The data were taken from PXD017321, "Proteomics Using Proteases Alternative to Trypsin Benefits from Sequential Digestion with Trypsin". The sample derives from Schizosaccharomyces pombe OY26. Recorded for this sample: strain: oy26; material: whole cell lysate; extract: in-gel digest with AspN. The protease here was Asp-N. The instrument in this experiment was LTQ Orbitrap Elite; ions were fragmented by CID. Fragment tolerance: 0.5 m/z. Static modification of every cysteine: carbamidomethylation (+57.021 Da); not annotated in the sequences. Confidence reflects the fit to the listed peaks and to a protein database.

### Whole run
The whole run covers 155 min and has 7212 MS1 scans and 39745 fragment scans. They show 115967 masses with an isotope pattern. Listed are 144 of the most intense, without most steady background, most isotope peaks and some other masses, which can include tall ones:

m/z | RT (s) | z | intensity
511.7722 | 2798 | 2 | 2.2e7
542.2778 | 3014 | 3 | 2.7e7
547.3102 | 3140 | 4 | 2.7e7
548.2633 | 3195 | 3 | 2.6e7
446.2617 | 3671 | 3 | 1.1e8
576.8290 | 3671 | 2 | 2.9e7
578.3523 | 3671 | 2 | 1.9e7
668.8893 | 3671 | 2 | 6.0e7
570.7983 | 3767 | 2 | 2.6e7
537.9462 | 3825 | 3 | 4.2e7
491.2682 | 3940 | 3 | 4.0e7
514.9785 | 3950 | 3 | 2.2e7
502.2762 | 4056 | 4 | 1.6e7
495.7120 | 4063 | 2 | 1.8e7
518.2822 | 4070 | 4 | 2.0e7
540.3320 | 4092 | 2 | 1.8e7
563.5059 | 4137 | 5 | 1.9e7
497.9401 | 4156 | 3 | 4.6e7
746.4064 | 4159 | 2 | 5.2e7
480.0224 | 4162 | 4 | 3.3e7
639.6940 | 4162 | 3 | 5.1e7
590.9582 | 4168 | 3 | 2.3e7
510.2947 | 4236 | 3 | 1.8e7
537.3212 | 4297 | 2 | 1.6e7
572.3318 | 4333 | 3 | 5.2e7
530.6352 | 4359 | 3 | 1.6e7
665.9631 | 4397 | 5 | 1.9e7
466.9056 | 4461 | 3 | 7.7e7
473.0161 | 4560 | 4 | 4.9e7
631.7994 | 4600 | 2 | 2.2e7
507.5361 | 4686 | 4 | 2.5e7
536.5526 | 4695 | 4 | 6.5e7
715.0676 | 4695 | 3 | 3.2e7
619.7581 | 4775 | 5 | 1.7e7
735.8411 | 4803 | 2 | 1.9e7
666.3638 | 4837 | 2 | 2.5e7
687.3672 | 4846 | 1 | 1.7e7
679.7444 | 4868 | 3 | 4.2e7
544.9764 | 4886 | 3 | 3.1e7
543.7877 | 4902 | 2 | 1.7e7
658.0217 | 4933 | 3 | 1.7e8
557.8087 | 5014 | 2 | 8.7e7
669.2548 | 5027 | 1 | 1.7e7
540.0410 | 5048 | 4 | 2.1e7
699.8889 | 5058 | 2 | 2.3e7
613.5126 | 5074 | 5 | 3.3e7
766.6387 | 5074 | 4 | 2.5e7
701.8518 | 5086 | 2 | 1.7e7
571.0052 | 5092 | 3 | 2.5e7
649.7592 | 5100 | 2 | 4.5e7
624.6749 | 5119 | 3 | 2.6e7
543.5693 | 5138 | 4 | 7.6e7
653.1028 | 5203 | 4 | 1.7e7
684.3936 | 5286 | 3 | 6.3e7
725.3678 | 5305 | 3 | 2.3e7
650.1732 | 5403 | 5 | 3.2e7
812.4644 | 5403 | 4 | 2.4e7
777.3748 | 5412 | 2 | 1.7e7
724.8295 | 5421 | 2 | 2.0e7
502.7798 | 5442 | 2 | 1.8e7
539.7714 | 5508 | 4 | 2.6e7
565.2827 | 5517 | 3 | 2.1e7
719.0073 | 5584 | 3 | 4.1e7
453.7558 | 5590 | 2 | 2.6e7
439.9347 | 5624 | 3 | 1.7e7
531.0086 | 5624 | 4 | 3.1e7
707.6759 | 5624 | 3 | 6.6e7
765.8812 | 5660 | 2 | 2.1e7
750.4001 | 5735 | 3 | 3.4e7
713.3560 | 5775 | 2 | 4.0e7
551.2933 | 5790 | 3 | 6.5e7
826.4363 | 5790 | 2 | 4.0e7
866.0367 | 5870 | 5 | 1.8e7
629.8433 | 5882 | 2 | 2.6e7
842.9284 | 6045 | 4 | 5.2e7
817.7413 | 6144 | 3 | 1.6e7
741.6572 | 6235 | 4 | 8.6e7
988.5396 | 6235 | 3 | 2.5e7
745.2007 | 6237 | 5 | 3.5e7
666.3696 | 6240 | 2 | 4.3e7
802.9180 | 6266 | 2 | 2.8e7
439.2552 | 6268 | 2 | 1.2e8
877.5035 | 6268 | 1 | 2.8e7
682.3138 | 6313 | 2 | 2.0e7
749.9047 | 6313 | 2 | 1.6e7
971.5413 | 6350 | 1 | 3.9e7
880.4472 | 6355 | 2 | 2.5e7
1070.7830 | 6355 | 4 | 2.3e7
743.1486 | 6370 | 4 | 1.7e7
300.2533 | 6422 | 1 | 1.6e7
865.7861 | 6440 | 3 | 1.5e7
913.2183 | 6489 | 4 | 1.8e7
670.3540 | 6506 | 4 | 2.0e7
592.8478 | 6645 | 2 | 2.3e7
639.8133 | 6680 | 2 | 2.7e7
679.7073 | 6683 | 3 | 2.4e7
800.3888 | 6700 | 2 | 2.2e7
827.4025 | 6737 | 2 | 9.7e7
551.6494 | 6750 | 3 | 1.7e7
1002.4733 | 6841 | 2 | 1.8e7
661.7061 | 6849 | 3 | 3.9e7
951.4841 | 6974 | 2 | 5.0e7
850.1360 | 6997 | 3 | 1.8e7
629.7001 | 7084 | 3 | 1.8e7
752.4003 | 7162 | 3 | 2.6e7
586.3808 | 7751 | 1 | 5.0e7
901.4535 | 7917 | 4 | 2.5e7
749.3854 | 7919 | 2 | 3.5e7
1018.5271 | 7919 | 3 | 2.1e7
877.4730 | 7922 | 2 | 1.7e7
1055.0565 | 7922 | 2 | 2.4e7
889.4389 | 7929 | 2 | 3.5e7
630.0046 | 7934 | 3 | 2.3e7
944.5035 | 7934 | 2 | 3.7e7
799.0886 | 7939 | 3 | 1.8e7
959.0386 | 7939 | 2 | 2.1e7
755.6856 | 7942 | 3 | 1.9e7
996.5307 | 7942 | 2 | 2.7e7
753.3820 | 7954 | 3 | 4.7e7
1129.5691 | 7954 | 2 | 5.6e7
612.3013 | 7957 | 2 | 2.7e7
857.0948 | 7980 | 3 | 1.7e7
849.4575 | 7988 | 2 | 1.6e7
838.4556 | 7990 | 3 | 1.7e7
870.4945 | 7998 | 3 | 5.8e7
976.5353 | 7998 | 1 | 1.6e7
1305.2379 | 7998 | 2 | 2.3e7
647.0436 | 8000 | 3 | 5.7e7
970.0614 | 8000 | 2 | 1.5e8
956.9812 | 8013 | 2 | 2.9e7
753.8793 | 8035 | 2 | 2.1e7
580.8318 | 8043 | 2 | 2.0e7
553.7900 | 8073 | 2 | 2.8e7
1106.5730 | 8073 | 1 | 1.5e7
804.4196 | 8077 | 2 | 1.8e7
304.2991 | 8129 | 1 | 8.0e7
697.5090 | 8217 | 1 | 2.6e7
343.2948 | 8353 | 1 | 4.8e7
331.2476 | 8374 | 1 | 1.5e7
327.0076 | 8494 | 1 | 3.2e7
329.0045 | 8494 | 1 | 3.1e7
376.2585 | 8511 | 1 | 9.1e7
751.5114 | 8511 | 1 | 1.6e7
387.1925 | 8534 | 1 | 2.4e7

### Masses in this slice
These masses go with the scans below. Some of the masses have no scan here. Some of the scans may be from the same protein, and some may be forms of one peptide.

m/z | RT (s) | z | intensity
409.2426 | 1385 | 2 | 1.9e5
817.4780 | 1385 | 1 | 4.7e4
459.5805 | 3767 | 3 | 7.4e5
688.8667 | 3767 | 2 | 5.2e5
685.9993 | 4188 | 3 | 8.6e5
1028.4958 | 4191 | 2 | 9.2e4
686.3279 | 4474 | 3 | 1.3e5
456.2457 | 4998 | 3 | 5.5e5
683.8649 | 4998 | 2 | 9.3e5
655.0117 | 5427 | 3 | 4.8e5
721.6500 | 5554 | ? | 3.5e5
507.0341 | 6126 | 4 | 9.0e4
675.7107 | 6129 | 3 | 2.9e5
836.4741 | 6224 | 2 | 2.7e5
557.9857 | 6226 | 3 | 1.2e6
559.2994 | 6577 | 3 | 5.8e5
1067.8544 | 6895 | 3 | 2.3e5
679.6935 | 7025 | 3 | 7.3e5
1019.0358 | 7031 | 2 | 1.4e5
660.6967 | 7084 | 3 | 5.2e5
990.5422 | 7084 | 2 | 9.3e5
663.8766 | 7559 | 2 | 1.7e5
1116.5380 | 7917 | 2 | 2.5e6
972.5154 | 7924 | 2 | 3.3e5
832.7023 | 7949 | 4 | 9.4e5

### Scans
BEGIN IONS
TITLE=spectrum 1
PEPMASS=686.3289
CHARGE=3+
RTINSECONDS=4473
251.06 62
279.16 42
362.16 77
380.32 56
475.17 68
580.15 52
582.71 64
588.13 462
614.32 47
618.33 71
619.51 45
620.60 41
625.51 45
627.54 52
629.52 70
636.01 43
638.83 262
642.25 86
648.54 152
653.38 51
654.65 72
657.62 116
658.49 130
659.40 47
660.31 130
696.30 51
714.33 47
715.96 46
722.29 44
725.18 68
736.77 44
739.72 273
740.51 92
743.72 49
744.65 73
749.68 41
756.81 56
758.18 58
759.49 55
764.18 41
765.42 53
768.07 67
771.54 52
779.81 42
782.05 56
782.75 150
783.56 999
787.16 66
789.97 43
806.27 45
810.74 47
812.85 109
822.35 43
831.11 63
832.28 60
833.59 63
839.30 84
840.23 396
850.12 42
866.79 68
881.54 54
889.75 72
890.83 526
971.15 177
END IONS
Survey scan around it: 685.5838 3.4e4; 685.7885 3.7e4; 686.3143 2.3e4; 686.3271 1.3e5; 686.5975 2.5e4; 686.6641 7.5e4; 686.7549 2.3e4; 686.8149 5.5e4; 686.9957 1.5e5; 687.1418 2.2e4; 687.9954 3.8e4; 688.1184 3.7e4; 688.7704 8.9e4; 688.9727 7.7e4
Possible sequences:
1. DYTLSSN(+0.98)GPQSKCIKCVV | likely
2. DYTLSSNGPQ(+0.98)SKCIKCVV | long shot
The fragments leave the site open.
Protein: 2-isopropylmalate synthase (leu3, O59736)
Interpreted peaks (best match): 251.06 a2; 279.16 b2; 475.17 b4-H2O; 580.15 b5; 618.33 y5; 638.83 y11++; 739.72 y13++; 782.75 y14++; 839.30 b8 or y15++

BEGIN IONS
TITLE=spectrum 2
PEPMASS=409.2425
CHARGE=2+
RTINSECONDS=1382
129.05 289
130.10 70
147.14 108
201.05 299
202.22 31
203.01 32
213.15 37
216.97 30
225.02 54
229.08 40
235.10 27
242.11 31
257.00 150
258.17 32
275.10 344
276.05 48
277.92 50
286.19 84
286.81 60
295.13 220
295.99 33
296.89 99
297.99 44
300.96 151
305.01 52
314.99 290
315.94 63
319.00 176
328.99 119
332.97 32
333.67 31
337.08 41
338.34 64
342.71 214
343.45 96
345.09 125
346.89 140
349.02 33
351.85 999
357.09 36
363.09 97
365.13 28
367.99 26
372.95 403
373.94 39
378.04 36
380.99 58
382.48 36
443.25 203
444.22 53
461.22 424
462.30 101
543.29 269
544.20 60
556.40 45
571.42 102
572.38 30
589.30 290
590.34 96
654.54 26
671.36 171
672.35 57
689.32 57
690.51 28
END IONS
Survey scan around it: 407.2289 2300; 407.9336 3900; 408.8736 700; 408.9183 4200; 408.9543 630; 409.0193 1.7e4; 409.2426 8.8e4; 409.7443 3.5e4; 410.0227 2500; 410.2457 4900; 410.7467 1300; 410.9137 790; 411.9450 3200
Possible sequences:
1. DIKGEKK | very likely
Protein: 2-isopropylmalate synthase (leu3, O59736) (or a close relative)
Interpreted peaks: 129.05 y1-H2O; 147.14 y1; 201.05 a2; 229.08 b2; 275.10 y2; 295.13 y5++; 351.85 y6++; 357.09 b3; 443.25 y4-H2O; 461.22 y4; 462.30 y4 M+1; 543.29 b5; 544.20 b5 M+1; 589.30 y5; 590.34 y5 M+1; 671.36 b6; 672.35 b6 M+1

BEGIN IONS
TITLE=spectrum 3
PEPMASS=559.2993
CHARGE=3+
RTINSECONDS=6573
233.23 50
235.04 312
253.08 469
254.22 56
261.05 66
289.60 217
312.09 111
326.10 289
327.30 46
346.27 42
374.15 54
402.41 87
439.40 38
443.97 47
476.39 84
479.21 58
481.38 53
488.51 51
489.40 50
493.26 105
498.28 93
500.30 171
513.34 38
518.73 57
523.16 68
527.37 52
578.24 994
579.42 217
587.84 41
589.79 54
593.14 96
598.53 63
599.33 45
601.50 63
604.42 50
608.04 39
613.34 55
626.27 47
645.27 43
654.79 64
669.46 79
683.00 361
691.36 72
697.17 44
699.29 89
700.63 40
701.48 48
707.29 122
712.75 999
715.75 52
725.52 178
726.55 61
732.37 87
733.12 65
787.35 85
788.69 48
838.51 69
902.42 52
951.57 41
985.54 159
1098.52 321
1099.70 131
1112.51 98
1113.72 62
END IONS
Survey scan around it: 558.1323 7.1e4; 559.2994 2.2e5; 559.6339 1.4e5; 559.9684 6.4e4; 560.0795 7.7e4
Possible sequences:
1. DPVWKVPYLPLDPH | near certain
Protein: 2-isopropylmalate synthase (leu3, O59736)
Interpreted peaks: 235.04 y2-H2O; 253.08 y2; 289.60 y5++; 312.09 b3; 346.27 y6++; 476.39 y8++; 493.26 b8++; 498.28 b4; 578.24 y5; 579.42 y5 M+1; 626.27 b5; 654.79 b11++; 683.00 y11++; 691.36 y6; 707.29 b6-H2O; 712.75 b12++; 732.37 y12++; 951.57 y8; 985.54 b8; 1098.52 b9; 1099.70 b9 M+1

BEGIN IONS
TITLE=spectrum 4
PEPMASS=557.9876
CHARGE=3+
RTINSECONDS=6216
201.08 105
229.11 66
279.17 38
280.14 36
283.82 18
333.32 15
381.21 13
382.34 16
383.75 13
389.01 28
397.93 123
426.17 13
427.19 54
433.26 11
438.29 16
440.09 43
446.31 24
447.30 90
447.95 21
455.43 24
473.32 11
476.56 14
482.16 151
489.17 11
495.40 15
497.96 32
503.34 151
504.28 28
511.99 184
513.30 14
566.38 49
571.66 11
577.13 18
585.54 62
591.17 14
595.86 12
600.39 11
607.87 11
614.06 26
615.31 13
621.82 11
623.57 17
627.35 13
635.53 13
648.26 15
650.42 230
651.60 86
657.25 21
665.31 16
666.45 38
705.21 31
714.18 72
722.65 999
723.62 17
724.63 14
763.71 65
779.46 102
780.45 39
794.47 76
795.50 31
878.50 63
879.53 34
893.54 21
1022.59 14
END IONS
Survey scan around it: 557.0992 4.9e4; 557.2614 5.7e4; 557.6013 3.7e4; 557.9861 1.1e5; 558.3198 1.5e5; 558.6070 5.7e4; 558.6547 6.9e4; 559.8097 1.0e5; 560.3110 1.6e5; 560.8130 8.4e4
Possible sequences:
1. DLPRALQVEFGSIVK | near certain
Protein: 2-isopropylmalate synthase (leu3, O59736)
Interpreted peaks: 201.08 a2; 229.11 b2; 397.93 b7++; 446.31 y4; 447.30 b8++; 482.16 b4 or y13+++; 503.34 y5; 504.28 y5 M+1; 511.99 b9++; 585.54 b10++; 614.06 b11++; 650.42 y6; 651.60 y6 M+1; 666.45 b6; 722.65 y13++; 763.71 b14++; 779.46 y7; 780.45 y7 M+1; 794.47 b7; 795.50 b7 M+1; 878.50 y8; 879.53 y8 M+1; 893.54 b8; 1022.59 b9

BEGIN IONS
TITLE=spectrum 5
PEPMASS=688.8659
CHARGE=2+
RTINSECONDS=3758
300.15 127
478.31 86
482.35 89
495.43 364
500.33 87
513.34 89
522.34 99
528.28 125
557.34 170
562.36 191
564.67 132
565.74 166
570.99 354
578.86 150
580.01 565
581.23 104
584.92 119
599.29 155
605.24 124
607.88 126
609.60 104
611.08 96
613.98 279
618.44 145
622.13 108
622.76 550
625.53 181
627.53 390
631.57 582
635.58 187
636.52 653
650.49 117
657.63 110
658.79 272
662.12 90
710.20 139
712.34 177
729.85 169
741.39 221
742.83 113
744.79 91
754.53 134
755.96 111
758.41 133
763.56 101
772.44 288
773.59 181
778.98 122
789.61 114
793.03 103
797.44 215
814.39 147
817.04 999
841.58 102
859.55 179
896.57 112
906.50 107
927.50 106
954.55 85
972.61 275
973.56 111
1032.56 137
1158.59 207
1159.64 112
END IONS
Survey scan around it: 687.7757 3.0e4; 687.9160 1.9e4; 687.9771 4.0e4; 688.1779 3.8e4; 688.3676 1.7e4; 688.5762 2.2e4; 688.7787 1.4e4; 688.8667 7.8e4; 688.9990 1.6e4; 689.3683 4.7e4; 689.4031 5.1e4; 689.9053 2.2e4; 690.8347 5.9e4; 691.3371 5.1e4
Possible sequences:
1. DTKGKELSIGEIS | near certain
Protein: 2-isopropylmalate synthase (leu3, O59736)
Interpreted peaks: 500.33 y5-H2O; 513.34 b5-NH3; 580.01 b11++; 605.24 y6; 631.57 y12++; 636.52 b12++; 754.53 b7-H2O; 772.44 b7; 773.59 b7 M+1; 841.58 b8-H2O; 859.55 b8; 954.55 b9-H2O; 972.61 b9; 973.56 b9 M+1; 1032.56 y10; 1158.59 b11; 1159.64 b11 M+1

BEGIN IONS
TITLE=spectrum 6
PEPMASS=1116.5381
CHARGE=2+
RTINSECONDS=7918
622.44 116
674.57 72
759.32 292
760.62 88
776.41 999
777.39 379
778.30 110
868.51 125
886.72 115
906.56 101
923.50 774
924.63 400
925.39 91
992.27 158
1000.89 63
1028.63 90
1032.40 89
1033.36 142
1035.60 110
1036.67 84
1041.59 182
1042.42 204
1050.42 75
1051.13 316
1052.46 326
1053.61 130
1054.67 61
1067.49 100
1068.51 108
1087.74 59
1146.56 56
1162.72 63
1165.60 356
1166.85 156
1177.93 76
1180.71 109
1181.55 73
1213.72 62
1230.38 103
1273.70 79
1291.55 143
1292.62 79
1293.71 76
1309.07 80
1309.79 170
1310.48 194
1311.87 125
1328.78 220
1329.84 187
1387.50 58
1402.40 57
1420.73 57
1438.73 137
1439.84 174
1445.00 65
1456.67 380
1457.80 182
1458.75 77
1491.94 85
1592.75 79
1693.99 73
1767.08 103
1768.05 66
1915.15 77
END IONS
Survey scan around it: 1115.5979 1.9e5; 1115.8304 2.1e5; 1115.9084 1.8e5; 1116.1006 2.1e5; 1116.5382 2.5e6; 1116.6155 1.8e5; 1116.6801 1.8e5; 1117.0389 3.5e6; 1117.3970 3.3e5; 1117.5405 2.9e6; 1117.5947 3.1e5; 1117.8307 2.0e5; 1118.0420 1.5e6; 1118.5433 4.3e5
Possible sequences:
1. DLFYTTYYLEFPGRFSVN | near certain
Protein: 2-isopropylmalate synthase (leu3, O59736)
Interpreted peaks: 622.44 y5 or b5-H2O; 759.32 y7-NH3; 776.41 y7; 777.39 y7 M+1; 923.50 y8; 924.63 y8 M+1; 1052.46 y9; 1053.61 y9 M+1; 1067.49 b8; 1165.60 y10; 1180.71 b9; 1181.55 b9 M+1; 1291.55 b10-H2O; 1328.78 y11; 1329.84 y11 M+1; 1438.73 b11-H2O; 1456.67 b11; 1457.80 b11 M+1; 1693.99 y14

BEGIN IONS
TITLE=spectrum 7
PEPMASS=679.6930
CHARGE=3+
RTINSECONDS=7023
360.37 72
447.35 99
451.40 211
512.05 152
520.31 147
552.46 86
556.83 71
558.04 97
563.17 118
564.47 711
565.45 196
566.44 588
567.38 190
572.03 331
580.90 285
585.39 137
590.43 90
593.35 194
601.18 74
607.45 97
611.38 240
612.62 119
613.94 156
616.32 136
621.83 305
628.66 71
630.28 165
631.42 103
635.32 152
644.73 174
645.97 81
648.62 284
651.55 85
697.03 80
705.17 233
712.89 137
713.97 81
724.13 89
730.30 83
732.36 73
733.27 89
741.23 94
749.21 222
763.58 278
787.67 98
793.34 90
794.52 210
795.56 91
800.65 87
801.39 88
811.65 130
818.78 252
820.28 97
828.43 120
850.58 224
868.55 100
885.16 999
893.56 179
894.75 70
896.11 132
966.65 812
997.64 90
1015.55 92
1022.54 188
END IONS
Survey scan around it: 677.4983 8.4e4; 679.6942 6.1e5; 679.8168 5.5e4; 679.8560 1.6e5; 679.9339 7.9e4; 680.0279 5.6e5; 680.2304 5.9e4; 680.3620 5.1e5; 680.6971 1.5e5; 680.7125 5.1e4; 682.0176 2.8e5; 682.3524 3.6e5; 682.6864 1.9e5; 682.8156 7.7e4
Compared with scan 4, this peptide measures about 365.12 Da heavier. Recurring here: that scan's b7, b8, b8++, b9, b9++, b10++ and b14++. Shifted by that mass: scan 4's y5 to 868.55 (y8 here), y6 to 1015.55 (y9 here).
Possible sequences:
1. DLPRALQVEFGSIVKDYS | near certain
Protein: 2-isopropylmalate synthase (leu3, O59736)
Interpreted peaks: 447.35 b8++; 512.05 b9++; 585.39 b10++; 593.35 y5-H2O; 611.38 y5; 621.83 y11++; 763.58 b14++; 794.52 b7; 795.56 b7 M+1; 868.55 y8; 885.16 b16++; 893.56 b8; 894.75 b8 M+1; 966.65 b17++; 1015.55 y9; 1022.54 b9

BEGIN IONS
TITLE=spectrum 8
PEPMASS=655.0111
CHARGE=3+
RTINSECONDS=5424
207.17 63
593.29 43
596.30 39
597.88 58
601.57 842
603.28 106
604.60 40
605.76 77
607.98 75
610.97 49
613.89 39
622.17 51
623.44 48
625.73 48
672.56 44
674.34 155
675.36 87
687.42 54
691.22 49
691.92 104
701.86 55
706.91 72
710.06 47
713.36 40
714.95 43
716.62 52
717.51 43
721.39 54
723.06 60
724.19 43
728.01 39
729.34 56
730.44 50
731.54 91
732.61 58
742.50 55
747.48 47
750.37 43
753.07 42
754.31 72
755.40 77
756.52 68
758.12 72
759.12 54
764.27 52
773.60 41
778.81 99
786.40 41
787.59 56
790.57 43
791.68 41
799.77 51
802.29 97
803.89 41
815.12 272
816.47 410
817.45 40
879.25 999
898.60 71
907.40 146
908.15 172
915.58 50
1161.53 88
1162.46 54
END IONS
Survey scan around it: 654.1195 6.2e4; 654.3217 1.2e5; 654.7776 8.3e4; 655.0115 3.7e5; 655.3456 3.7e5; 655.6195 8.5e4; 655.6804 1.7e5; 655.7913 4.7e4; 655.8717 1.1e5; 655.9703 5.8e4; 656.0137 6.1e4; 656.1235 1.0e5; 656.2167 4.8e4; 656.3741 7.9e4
Possible sequences:
1. DKFLVQSTELKPELQGM | near certain
Protein: Vesicle-associated membrane protein-associated protein scs22 (scs22, Q10484)
Interpreted peaks: 207.17 y2; 603.28 b5; 674.34 y6; 675.36 y6 M+1; 713.36 b6-H2O; 731.54 b6; 802.29 y7; 815.12 b14++; 879.25 b15++; 907.40 b16++; 1161.53 b10; 1162.46 b10 M+1

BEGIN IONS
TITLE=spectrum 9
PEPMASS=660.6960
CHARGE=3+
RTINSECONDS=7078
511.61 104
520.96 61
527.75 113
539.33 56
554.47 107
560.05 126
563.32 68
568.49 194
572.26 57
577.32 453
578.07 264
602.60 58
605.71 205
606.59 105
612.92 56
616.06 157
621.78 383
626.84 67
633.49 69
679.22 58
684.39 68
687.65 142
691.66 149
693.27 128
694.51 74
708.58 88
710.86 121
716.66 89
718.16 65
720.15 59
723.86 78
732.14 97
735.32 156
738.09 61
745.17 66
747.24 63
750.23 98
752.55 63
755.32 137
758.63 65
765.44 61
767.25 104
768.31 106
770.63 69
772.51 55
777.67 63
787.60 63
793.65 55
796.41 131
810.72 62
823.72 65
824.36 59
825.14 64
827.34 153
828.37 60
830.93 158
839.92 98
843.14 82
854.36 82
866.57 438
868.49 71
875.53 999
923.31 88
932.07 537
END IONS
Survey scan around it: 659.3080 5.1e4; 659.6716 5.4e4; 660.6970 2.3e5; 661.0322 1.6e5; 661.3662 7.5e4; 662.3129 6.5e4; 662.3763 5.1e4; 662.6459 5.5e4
Possible sequences:
1. DTPSRVVIEGVGNGPLSALV | near certain
Protein: 2-isopropylmalate synthase (leu3, O59736)
Interpreted peaks: 527.75 b10++; 577.32 b11++; 691.66 b14++; 755.32 b7; 796.41 b16++; 827.34 y9; 828.37 y9 M+1; 839.92 b17++; 866.57 b18-H2O++; 868.49 b8; 875.53 b18++; 932.07 b19++

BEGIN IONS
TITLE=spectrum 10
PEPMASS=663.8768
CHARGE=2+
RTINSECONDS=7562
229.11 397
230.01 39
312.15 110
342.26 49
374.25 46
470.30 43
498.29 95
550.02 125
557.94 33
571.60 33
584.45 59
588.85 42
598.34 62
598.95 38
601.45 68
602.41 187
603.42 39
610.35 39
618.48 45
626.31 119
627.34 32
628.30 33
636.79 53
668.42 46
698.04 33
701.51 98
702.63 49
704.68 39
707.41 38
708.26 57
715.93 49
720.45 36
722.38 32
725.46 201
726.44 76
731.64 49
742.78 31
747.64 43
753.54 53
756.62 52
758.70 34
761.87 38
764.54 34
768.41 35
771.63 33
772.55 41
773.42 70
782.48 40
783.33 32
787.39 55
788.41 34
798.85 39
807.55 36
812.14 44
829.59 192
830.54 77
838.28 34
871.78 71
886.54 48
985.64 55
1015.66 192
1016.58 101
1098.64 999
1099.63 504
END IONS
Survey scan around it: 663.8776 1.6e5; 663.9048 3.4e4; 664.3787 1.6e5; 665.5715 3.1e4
Compared with scan 3, this peptide measures about 349.14 Da lighter. The peaks in common include scan 3's b3, b4, b5, b8 and b9. Shifted by that mass, divided by the ion's charge: scan 3's y5 to 229.11 (y2 here), y6 to 342.26 (y3 here), y8 to 602.41 (y5 here), y12++ to 557.94 (y9++ here).
Possible sequences:
1. DPVWKVPYLPL | near certain
Protein: 2-isopropylmalate synthase (leu3, O59736)
Interpreted peaks: 229.11 y2; 312.15 b3; 342.26 y3; 470.30 a4; 498.29 b4; 550.02 b9++; 557.94 y9++; 602.41 y5; 603.42 y5 M+1; 626.31 b5; 627.34 b5 M+1; 701.51 y6; 702.63 y6 M+1; 707.41 b6-H2O; 725.46 b6; 726.44 b6 M+1; 829.59 y7; 830.54 y7 M+1; 985.64 b8; 1015.66 y8; 1016.58 y8 M+1; 1098.64 b9; 1099.63 b9 M+1

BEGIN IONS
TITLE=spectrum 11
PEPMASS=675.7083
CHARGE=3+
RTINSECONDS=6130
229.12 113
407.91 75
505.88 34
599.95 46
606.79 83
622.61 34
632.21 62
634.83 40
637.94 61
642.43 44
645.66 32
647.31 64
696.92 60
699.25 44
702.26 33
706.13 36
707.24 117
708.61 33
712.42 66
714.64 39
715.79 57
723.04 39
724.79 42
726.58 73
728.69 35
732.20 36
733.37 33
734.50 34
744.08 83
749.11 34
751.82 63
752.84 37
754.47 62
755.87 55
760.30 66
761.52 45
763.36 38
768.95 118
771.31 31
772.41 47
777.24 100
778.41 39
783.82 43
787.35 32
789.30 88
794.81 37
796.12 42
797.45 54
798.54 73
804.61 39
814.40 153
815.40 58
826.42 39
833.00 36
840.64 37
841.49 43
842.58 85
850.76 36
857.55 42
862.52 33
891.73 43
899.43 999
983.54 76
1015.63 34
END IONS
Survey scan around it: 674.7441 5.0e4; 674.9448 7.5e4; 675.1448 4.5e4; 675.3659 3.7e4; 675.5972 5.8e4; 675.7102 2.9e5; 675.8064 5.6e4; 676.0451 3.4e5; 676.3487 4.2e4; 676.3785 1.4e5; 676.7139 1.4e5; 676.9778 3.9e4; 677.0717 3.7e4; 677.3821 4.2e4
Against scan 10, the neutral mass is about 698.36 Da heavier. Recurring here: scan 10's y2 and y8. Moved by the same mass, divided by the ion's charge: that scan's b9++ to 899.43 (b15++ here).
Possible sequences:
1. DERKAVDPVWKVPYLPL | near certain
Protein: 2-isopropylmalate synthase (leu3, O59736)
Interpreted peaks: 229.12 y2; 606.79 y10++; 699.25 b6; 749.11 y13++; 814.40 b7; 815.40 b7 M+1; 842.58 b14++; 899.43 b15++; 1015.63 y8

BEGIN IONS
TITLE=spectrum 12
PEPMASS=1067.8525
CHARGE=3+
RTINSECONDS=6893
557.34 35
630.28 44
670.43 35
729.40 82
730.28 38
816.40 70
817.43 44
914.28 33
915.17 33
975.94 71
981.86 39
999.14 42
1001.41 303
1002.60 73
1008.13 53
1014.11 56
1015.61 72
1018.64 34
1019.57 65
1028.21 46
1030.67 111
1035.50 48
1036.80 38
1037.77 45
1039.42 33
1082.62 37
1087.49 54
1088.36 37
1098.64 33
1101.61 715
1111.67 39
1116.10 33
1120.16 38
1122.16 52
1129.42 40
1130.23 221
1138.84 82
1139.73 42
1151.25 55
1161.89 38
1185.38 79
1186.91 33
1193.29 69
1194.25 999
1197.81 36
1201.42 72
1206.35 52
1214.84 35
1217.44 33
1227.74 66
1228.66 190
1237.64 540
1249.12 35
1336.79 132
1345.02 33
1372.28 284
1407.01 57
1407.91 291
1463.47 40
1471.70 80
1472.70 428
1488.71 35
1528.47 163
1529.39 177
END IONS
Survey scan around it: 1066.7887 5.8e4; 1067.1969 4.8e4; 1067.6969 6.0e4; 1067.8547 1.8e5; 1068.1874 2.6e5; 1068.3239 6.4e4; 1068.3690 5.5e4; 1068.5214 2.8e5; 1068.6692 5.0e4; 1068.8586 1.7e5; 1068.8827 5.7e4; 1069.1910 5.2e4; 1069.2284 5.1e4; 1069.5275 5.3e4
Possible sequences:
1. DRDQDGNITSNELGVVMRSLGQSPTAAELQ | very likely
Protein: Calmodulin (cam1, P05933)
Interpreted peaks: 630.28 b5; 729.40 y7; 730.28 y7 M+1; 816.40 y8; 817.43 y8 M+1; 1001.41 y10; 1002.60 y10 M+1; 1015.61 b9; 1488.71 y14; 1528.47 b29++

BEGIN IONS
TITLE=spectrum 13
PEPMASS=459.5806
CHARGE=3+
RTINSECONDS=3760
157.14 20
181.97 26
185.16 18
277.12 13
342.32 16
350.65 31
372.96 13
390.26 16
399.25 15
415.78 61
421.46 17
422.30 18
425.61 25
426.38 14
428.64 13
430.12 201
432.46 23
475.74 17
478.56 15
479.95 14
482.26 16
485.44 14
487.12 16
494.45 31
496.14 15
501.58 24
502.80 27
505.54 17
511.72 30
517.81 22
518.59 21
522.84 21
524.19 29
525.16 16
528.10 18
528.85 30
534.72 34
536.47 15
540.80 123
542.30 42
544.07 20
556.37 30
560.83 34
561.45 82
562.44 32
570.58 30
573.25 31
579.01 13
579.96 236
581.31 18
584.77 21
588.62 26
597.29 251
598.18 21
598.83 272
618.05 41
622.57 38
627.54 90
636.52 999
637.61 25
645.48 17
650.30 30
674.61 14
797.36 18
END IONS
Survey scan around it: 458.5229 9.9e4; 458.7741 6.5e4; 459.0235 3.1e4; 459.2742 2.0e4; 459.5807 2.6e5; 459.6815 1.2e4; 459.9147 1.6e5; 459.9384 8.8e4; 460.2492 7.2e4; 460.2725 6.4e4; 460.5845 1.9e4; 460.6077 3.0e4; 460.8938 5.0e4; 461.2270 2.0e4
Possible sequences:
1. DTKGKELSIGEIS | very likely
Protein: 2-isopropylmalate synthase (leu3, O59736)
Interpreted peaks: 430.12 b8++; 579.96 b11++; 627.54 b12-H2O++; 636.52 b12++

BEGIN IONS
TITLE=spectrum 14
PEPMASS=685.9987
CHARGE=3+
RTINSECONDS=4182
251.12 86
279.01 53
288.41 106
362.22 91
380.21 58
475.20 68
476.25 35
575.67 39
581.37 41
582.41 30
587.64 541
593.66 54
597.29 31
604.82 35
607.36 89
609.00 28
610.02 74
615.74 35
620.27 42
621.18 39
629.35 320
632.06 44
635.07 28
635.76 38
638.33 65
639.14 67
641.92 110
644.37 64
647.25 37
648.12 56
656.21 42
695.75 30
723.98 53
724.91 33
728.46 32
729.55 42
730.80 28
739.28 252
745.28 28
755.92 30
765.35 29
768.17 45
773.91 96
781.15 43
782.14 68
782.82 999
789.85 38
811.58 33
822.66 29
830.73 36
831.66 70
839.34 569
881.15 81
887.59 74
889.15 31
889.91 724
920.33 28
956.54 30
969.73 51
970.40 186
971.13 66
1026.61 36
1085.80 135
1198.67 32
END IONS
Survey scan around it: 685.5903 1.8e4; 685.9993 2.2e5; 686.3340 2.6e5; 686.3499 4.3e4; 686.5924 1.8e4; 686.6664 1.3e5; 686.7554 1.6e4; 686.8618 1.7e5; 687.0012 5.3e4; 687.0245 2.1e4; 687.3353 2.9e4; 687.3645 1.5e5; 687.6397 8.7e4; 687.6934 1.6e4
Possible sequences:
1. DYTLSSNGPQSKCIKCVV | near certain
Protein: 2-isopropylmalate synthase (leu3, O59736)
Interpreted peaks: 251.12 a2; 279.01 b2; 362.22 b3-H2O; 380.21 b3; 475.20 b4-H2O; 610.02 y10++; 629.35 y11-H2O++; 638.33 y11++; 641.92 y17-H2O+++; 739.28 y13++; 782.82 y14++; 839.34 y15++; 889.91 y16++; 970.40 b17++; 971.13 y17++

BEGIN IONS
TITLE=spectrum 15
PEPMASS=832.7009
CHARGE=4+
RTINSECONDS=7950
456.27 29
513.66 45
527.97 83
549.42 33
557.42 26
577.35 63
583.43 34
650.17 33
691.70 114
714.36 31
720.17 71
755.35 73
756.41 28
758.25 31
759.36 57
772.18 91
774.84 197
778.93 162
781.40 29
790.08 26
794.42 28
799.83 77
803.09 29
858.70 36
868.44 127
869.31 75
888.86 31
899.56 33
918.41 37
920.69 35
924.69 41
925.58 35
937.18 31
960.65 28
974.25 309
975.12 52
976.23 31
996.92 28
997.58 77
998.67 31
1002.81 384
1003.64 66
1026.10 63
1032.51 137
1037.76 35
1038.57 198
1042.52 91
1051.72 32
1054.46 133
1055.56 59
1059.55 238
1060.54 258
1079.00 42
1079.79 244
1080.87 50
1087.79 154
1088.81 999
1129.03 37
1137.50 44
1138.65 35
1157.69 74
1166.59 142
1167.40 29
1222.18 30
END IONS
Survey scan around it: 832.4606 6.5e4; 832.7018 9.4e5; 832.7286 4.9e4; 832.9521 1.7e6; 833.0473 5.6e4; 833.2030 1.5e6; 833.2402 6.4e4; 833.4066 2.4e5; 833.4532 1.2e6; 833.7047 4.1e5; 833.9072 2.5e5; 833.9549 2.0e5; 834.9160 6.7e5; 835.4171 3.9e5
Compared with scan 9, this peptide measures about 1347.71 Da heavier. The peaks in common include that scan's b8, b10++ and b14++.
Possible sequences:
1. DTPSRVVIEGVGNGPLSALVDALRRQFNISF | near certain
Protein: 2-isopropylmalate synthase (leu3, O59736)
Interpreted peaks: 527.97 b10++; 691.70 b14++; 868.44 b8; 869.31 b8 M+1; 974.25 y17++; 997.58 b9; 998.67 b9 M+1; 1002.81 y18++; 1054.46 b10; 1055.56 b10 M+1; 1059.55 y19++; 1166.59 y22++

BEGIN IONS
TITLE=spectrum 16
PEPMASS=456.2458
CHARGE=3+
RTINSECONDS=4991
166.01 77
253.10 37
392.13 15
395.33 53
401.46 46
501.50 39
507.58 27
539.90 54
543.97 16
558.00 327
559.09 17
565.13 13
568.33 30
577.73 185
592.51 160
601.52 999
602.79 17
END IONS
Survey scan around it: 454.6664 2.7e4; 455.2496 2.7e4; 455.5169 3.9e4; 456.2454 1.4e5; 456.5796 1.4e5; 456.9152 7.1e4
Possible sequences:
1. DALRRQFNISF | very likely
Protein: 2-isopropylmalate synthase (leu3, O59736)
Interpreted peaks: 166.01 y1; 253.10 y2; 401.46 b10+++; 501.50 b8++; 558.00 b9++; 592.51 b10-H2O++; 601.52 b10++

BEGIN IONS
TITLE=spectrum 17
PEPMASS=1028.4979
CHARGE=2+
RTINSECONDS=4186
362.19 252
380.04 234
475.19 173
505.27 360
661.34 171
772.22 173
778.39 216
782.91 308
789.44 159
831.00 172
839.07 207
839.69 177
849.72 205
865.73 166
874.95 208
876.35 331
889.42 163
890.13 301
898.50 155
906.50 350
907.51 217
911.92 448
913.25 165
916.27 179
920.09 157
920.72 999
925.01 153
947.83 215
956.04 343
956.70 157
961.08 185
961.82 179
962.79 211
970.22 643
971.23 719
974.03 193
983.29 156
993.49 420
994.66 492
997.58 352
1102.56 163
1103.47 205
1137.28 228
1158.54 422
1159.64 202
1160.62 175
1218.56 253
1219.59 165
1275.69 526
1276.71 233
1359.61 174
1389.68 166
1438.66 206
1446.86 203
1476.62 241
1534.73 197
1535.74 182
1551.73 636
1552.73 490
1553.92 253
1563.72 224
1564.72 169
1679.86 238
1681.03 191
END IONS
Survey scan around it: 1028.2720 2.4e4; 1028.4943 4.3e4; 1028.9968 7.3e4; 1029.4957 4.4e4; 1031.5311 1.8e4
The same neutral mass as scan 14, in a different charge state and at about the same time. The peaks in common include that scan's b3, b17++, y15++ and y17++.
Possible sequences:
1. DYTLSSNGPQSKCIKCVV | near certain
Protein: 2-isopropylmalate synthase (leu3, O59736)
Interpreted peaks: 362.19 b3-H2O; 380.04 b3; 475.19 b4-H2O; 505.27 y4; 778.39 y6; 839.07 y15++; 889.42 y7-NH3 or y16++; 906.50 y7; 907.51 y7 M+1; 970.22 b17++; 971.23 y17++; 993.49 y8; 1218.56 y10; 1219.59 y10 M+1; 1275.69 y11; 1276.71 y11 M+1; 1389.68 y12; 1438.66 b13; 1476.62 y13; 1534.73 b14-NH3; 1535.74 b14-NH3 M+1; 1551.73 b14; 1552.73 b14 M+1; 1563.72 y14; 1564.72 y14 M+1; 1679.86 b15; 1681.03 b15 M+1

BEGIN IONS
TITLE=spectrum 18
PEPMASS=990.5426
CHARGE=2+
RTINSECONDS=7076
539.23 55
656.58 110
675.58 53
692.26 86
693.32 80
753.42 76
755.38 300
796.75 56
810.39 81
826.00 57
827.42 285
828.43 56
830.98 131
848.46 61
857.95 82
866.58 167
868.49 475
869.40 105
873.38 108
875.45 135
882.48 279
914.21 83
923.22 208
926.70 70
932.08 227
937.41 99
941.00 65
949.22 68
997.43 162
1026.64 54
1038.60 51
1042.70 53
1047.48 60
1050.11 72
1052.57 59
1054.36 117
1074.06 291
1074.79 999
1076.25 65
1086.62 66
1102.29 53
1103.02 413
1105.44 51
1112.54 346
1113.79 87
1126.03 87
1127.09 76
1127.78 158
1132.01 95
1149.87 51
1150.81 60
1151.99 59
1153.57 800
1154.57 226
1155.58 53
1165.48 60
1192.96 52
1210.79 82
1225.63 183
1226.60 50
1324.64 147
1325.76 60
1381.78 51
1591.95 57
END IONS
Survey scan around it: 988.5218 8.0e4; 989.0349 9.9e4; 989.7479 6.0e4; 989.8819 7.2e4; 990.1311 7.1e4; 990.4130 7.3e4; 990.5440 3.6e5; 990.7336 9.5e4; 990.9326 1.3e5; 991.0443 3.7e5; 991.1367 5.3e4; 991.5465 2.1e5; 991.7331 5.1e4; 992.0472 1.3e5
The same neutral mass as scan 9, in a different charge state and at about the same time. Recurring here: that scan's b7, b8, b18++, b19++ and y9.
Possible sequences:
1. DTPSRVVIEGVGNGPLSALV | near certain
Protein: 2-isopropylmalate synthase (leu3, O59736)
Interpreted peaks: 539.23 b5-H2O; 753.42 y8-NH3; 755.38 b7; 810.39 y9-NH3; 827.42 y9; 828.43 y9 M+1; 868.49 b8; 869.40 b8 M+1; 875.45 b18++; 882.48 y18++; 932.08 b19++; 997.43 b9; 1112.54 y12; 1153.57 b11; 1154.57 b11 M+1; 1225.63 y13; 1226.60 y13 M+1; 1324.64 b13 or y14; 1381.78 b14; 1591.95 b16

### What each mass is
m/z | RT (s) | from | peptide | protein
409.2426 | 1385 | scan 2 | DIKGEKK | leu3 (or a close relative)
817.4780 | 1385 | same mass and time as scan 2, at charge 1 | DIKGEKK | leu3 (or a close relative)
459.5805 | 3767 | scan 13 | DTKGKELSIGEIS | leu3
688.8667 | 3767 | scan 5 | DTKGKELSIGEIS | leu3
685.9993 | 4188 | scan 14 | DYTLSSNGPQSKCIKCVV | leu3
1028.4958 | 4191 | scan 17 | DYTLSSNGPQSKCIKCVV | leu3
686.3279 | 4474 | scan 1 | DYTLSSN(+0.98)GPQSKCIKCVV (site uncertain) | leu3
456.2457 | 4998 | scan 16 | DALRRQFNISF | leu3
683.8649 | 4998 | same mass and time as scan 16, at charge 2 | DALRRQFNISF | leu3
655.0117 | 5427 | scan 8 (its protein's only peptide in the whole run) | DKFLVQSTELKPELQGM | scs22 (rests on one peptide)
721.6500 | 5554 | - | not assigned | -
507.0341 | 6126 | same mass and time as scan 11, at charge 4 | DERKAVDPVWKVPYLPL | leu3
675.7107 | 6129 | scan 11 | DERKAVDPVWKVPYLPL | leu3
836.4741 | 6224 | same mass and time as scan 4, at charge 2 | DLPRALQVEFGSIVK | leu3
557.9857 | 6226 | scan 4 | DLPRALQVEFGSIVK | leu3
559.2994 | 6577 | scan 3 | DPVWKVPYLPLDPH | leu3
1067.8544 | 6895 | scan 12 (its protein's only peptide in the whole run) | DRDQDGNITSNELGVVMRSLGQSPTAAELQ | cam1 (rests on one peptide)
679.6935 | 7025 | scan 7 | DLPRALQVEFGSIVKDYS | leu3
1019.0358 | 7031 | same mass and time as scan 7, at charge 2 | DLPRALQVEFGSIVKDYS | leu3
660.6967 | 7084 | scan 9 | DTPSRVVIEGVGNGPLSALV | leu3
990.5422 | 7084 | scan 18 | DTPSRVVIEGVGNGPLSALV | leu3
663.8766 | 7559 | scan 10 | DPVWKVPYLPL | leu3
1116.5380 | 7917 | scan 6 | DLFYTTYYLEFPGRFSVN | leu3
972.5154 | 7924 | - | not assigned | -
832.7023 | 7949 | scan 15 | DTPSRVVIEGVGNGPLSALVDALRRQFNISF | leu3

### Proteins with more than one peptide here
- Scans 1, 2, 3, 4, 5, 6, 7, 9, 10, 11, 13, 14, 15, 16, 17 and 18: 12 peptides of 2-isopropylmalate synthase (leu3, O59736). These scans cover residues 368-387 and 419-523 of its 584 residues. 1 of the peptides could also come from a close relative.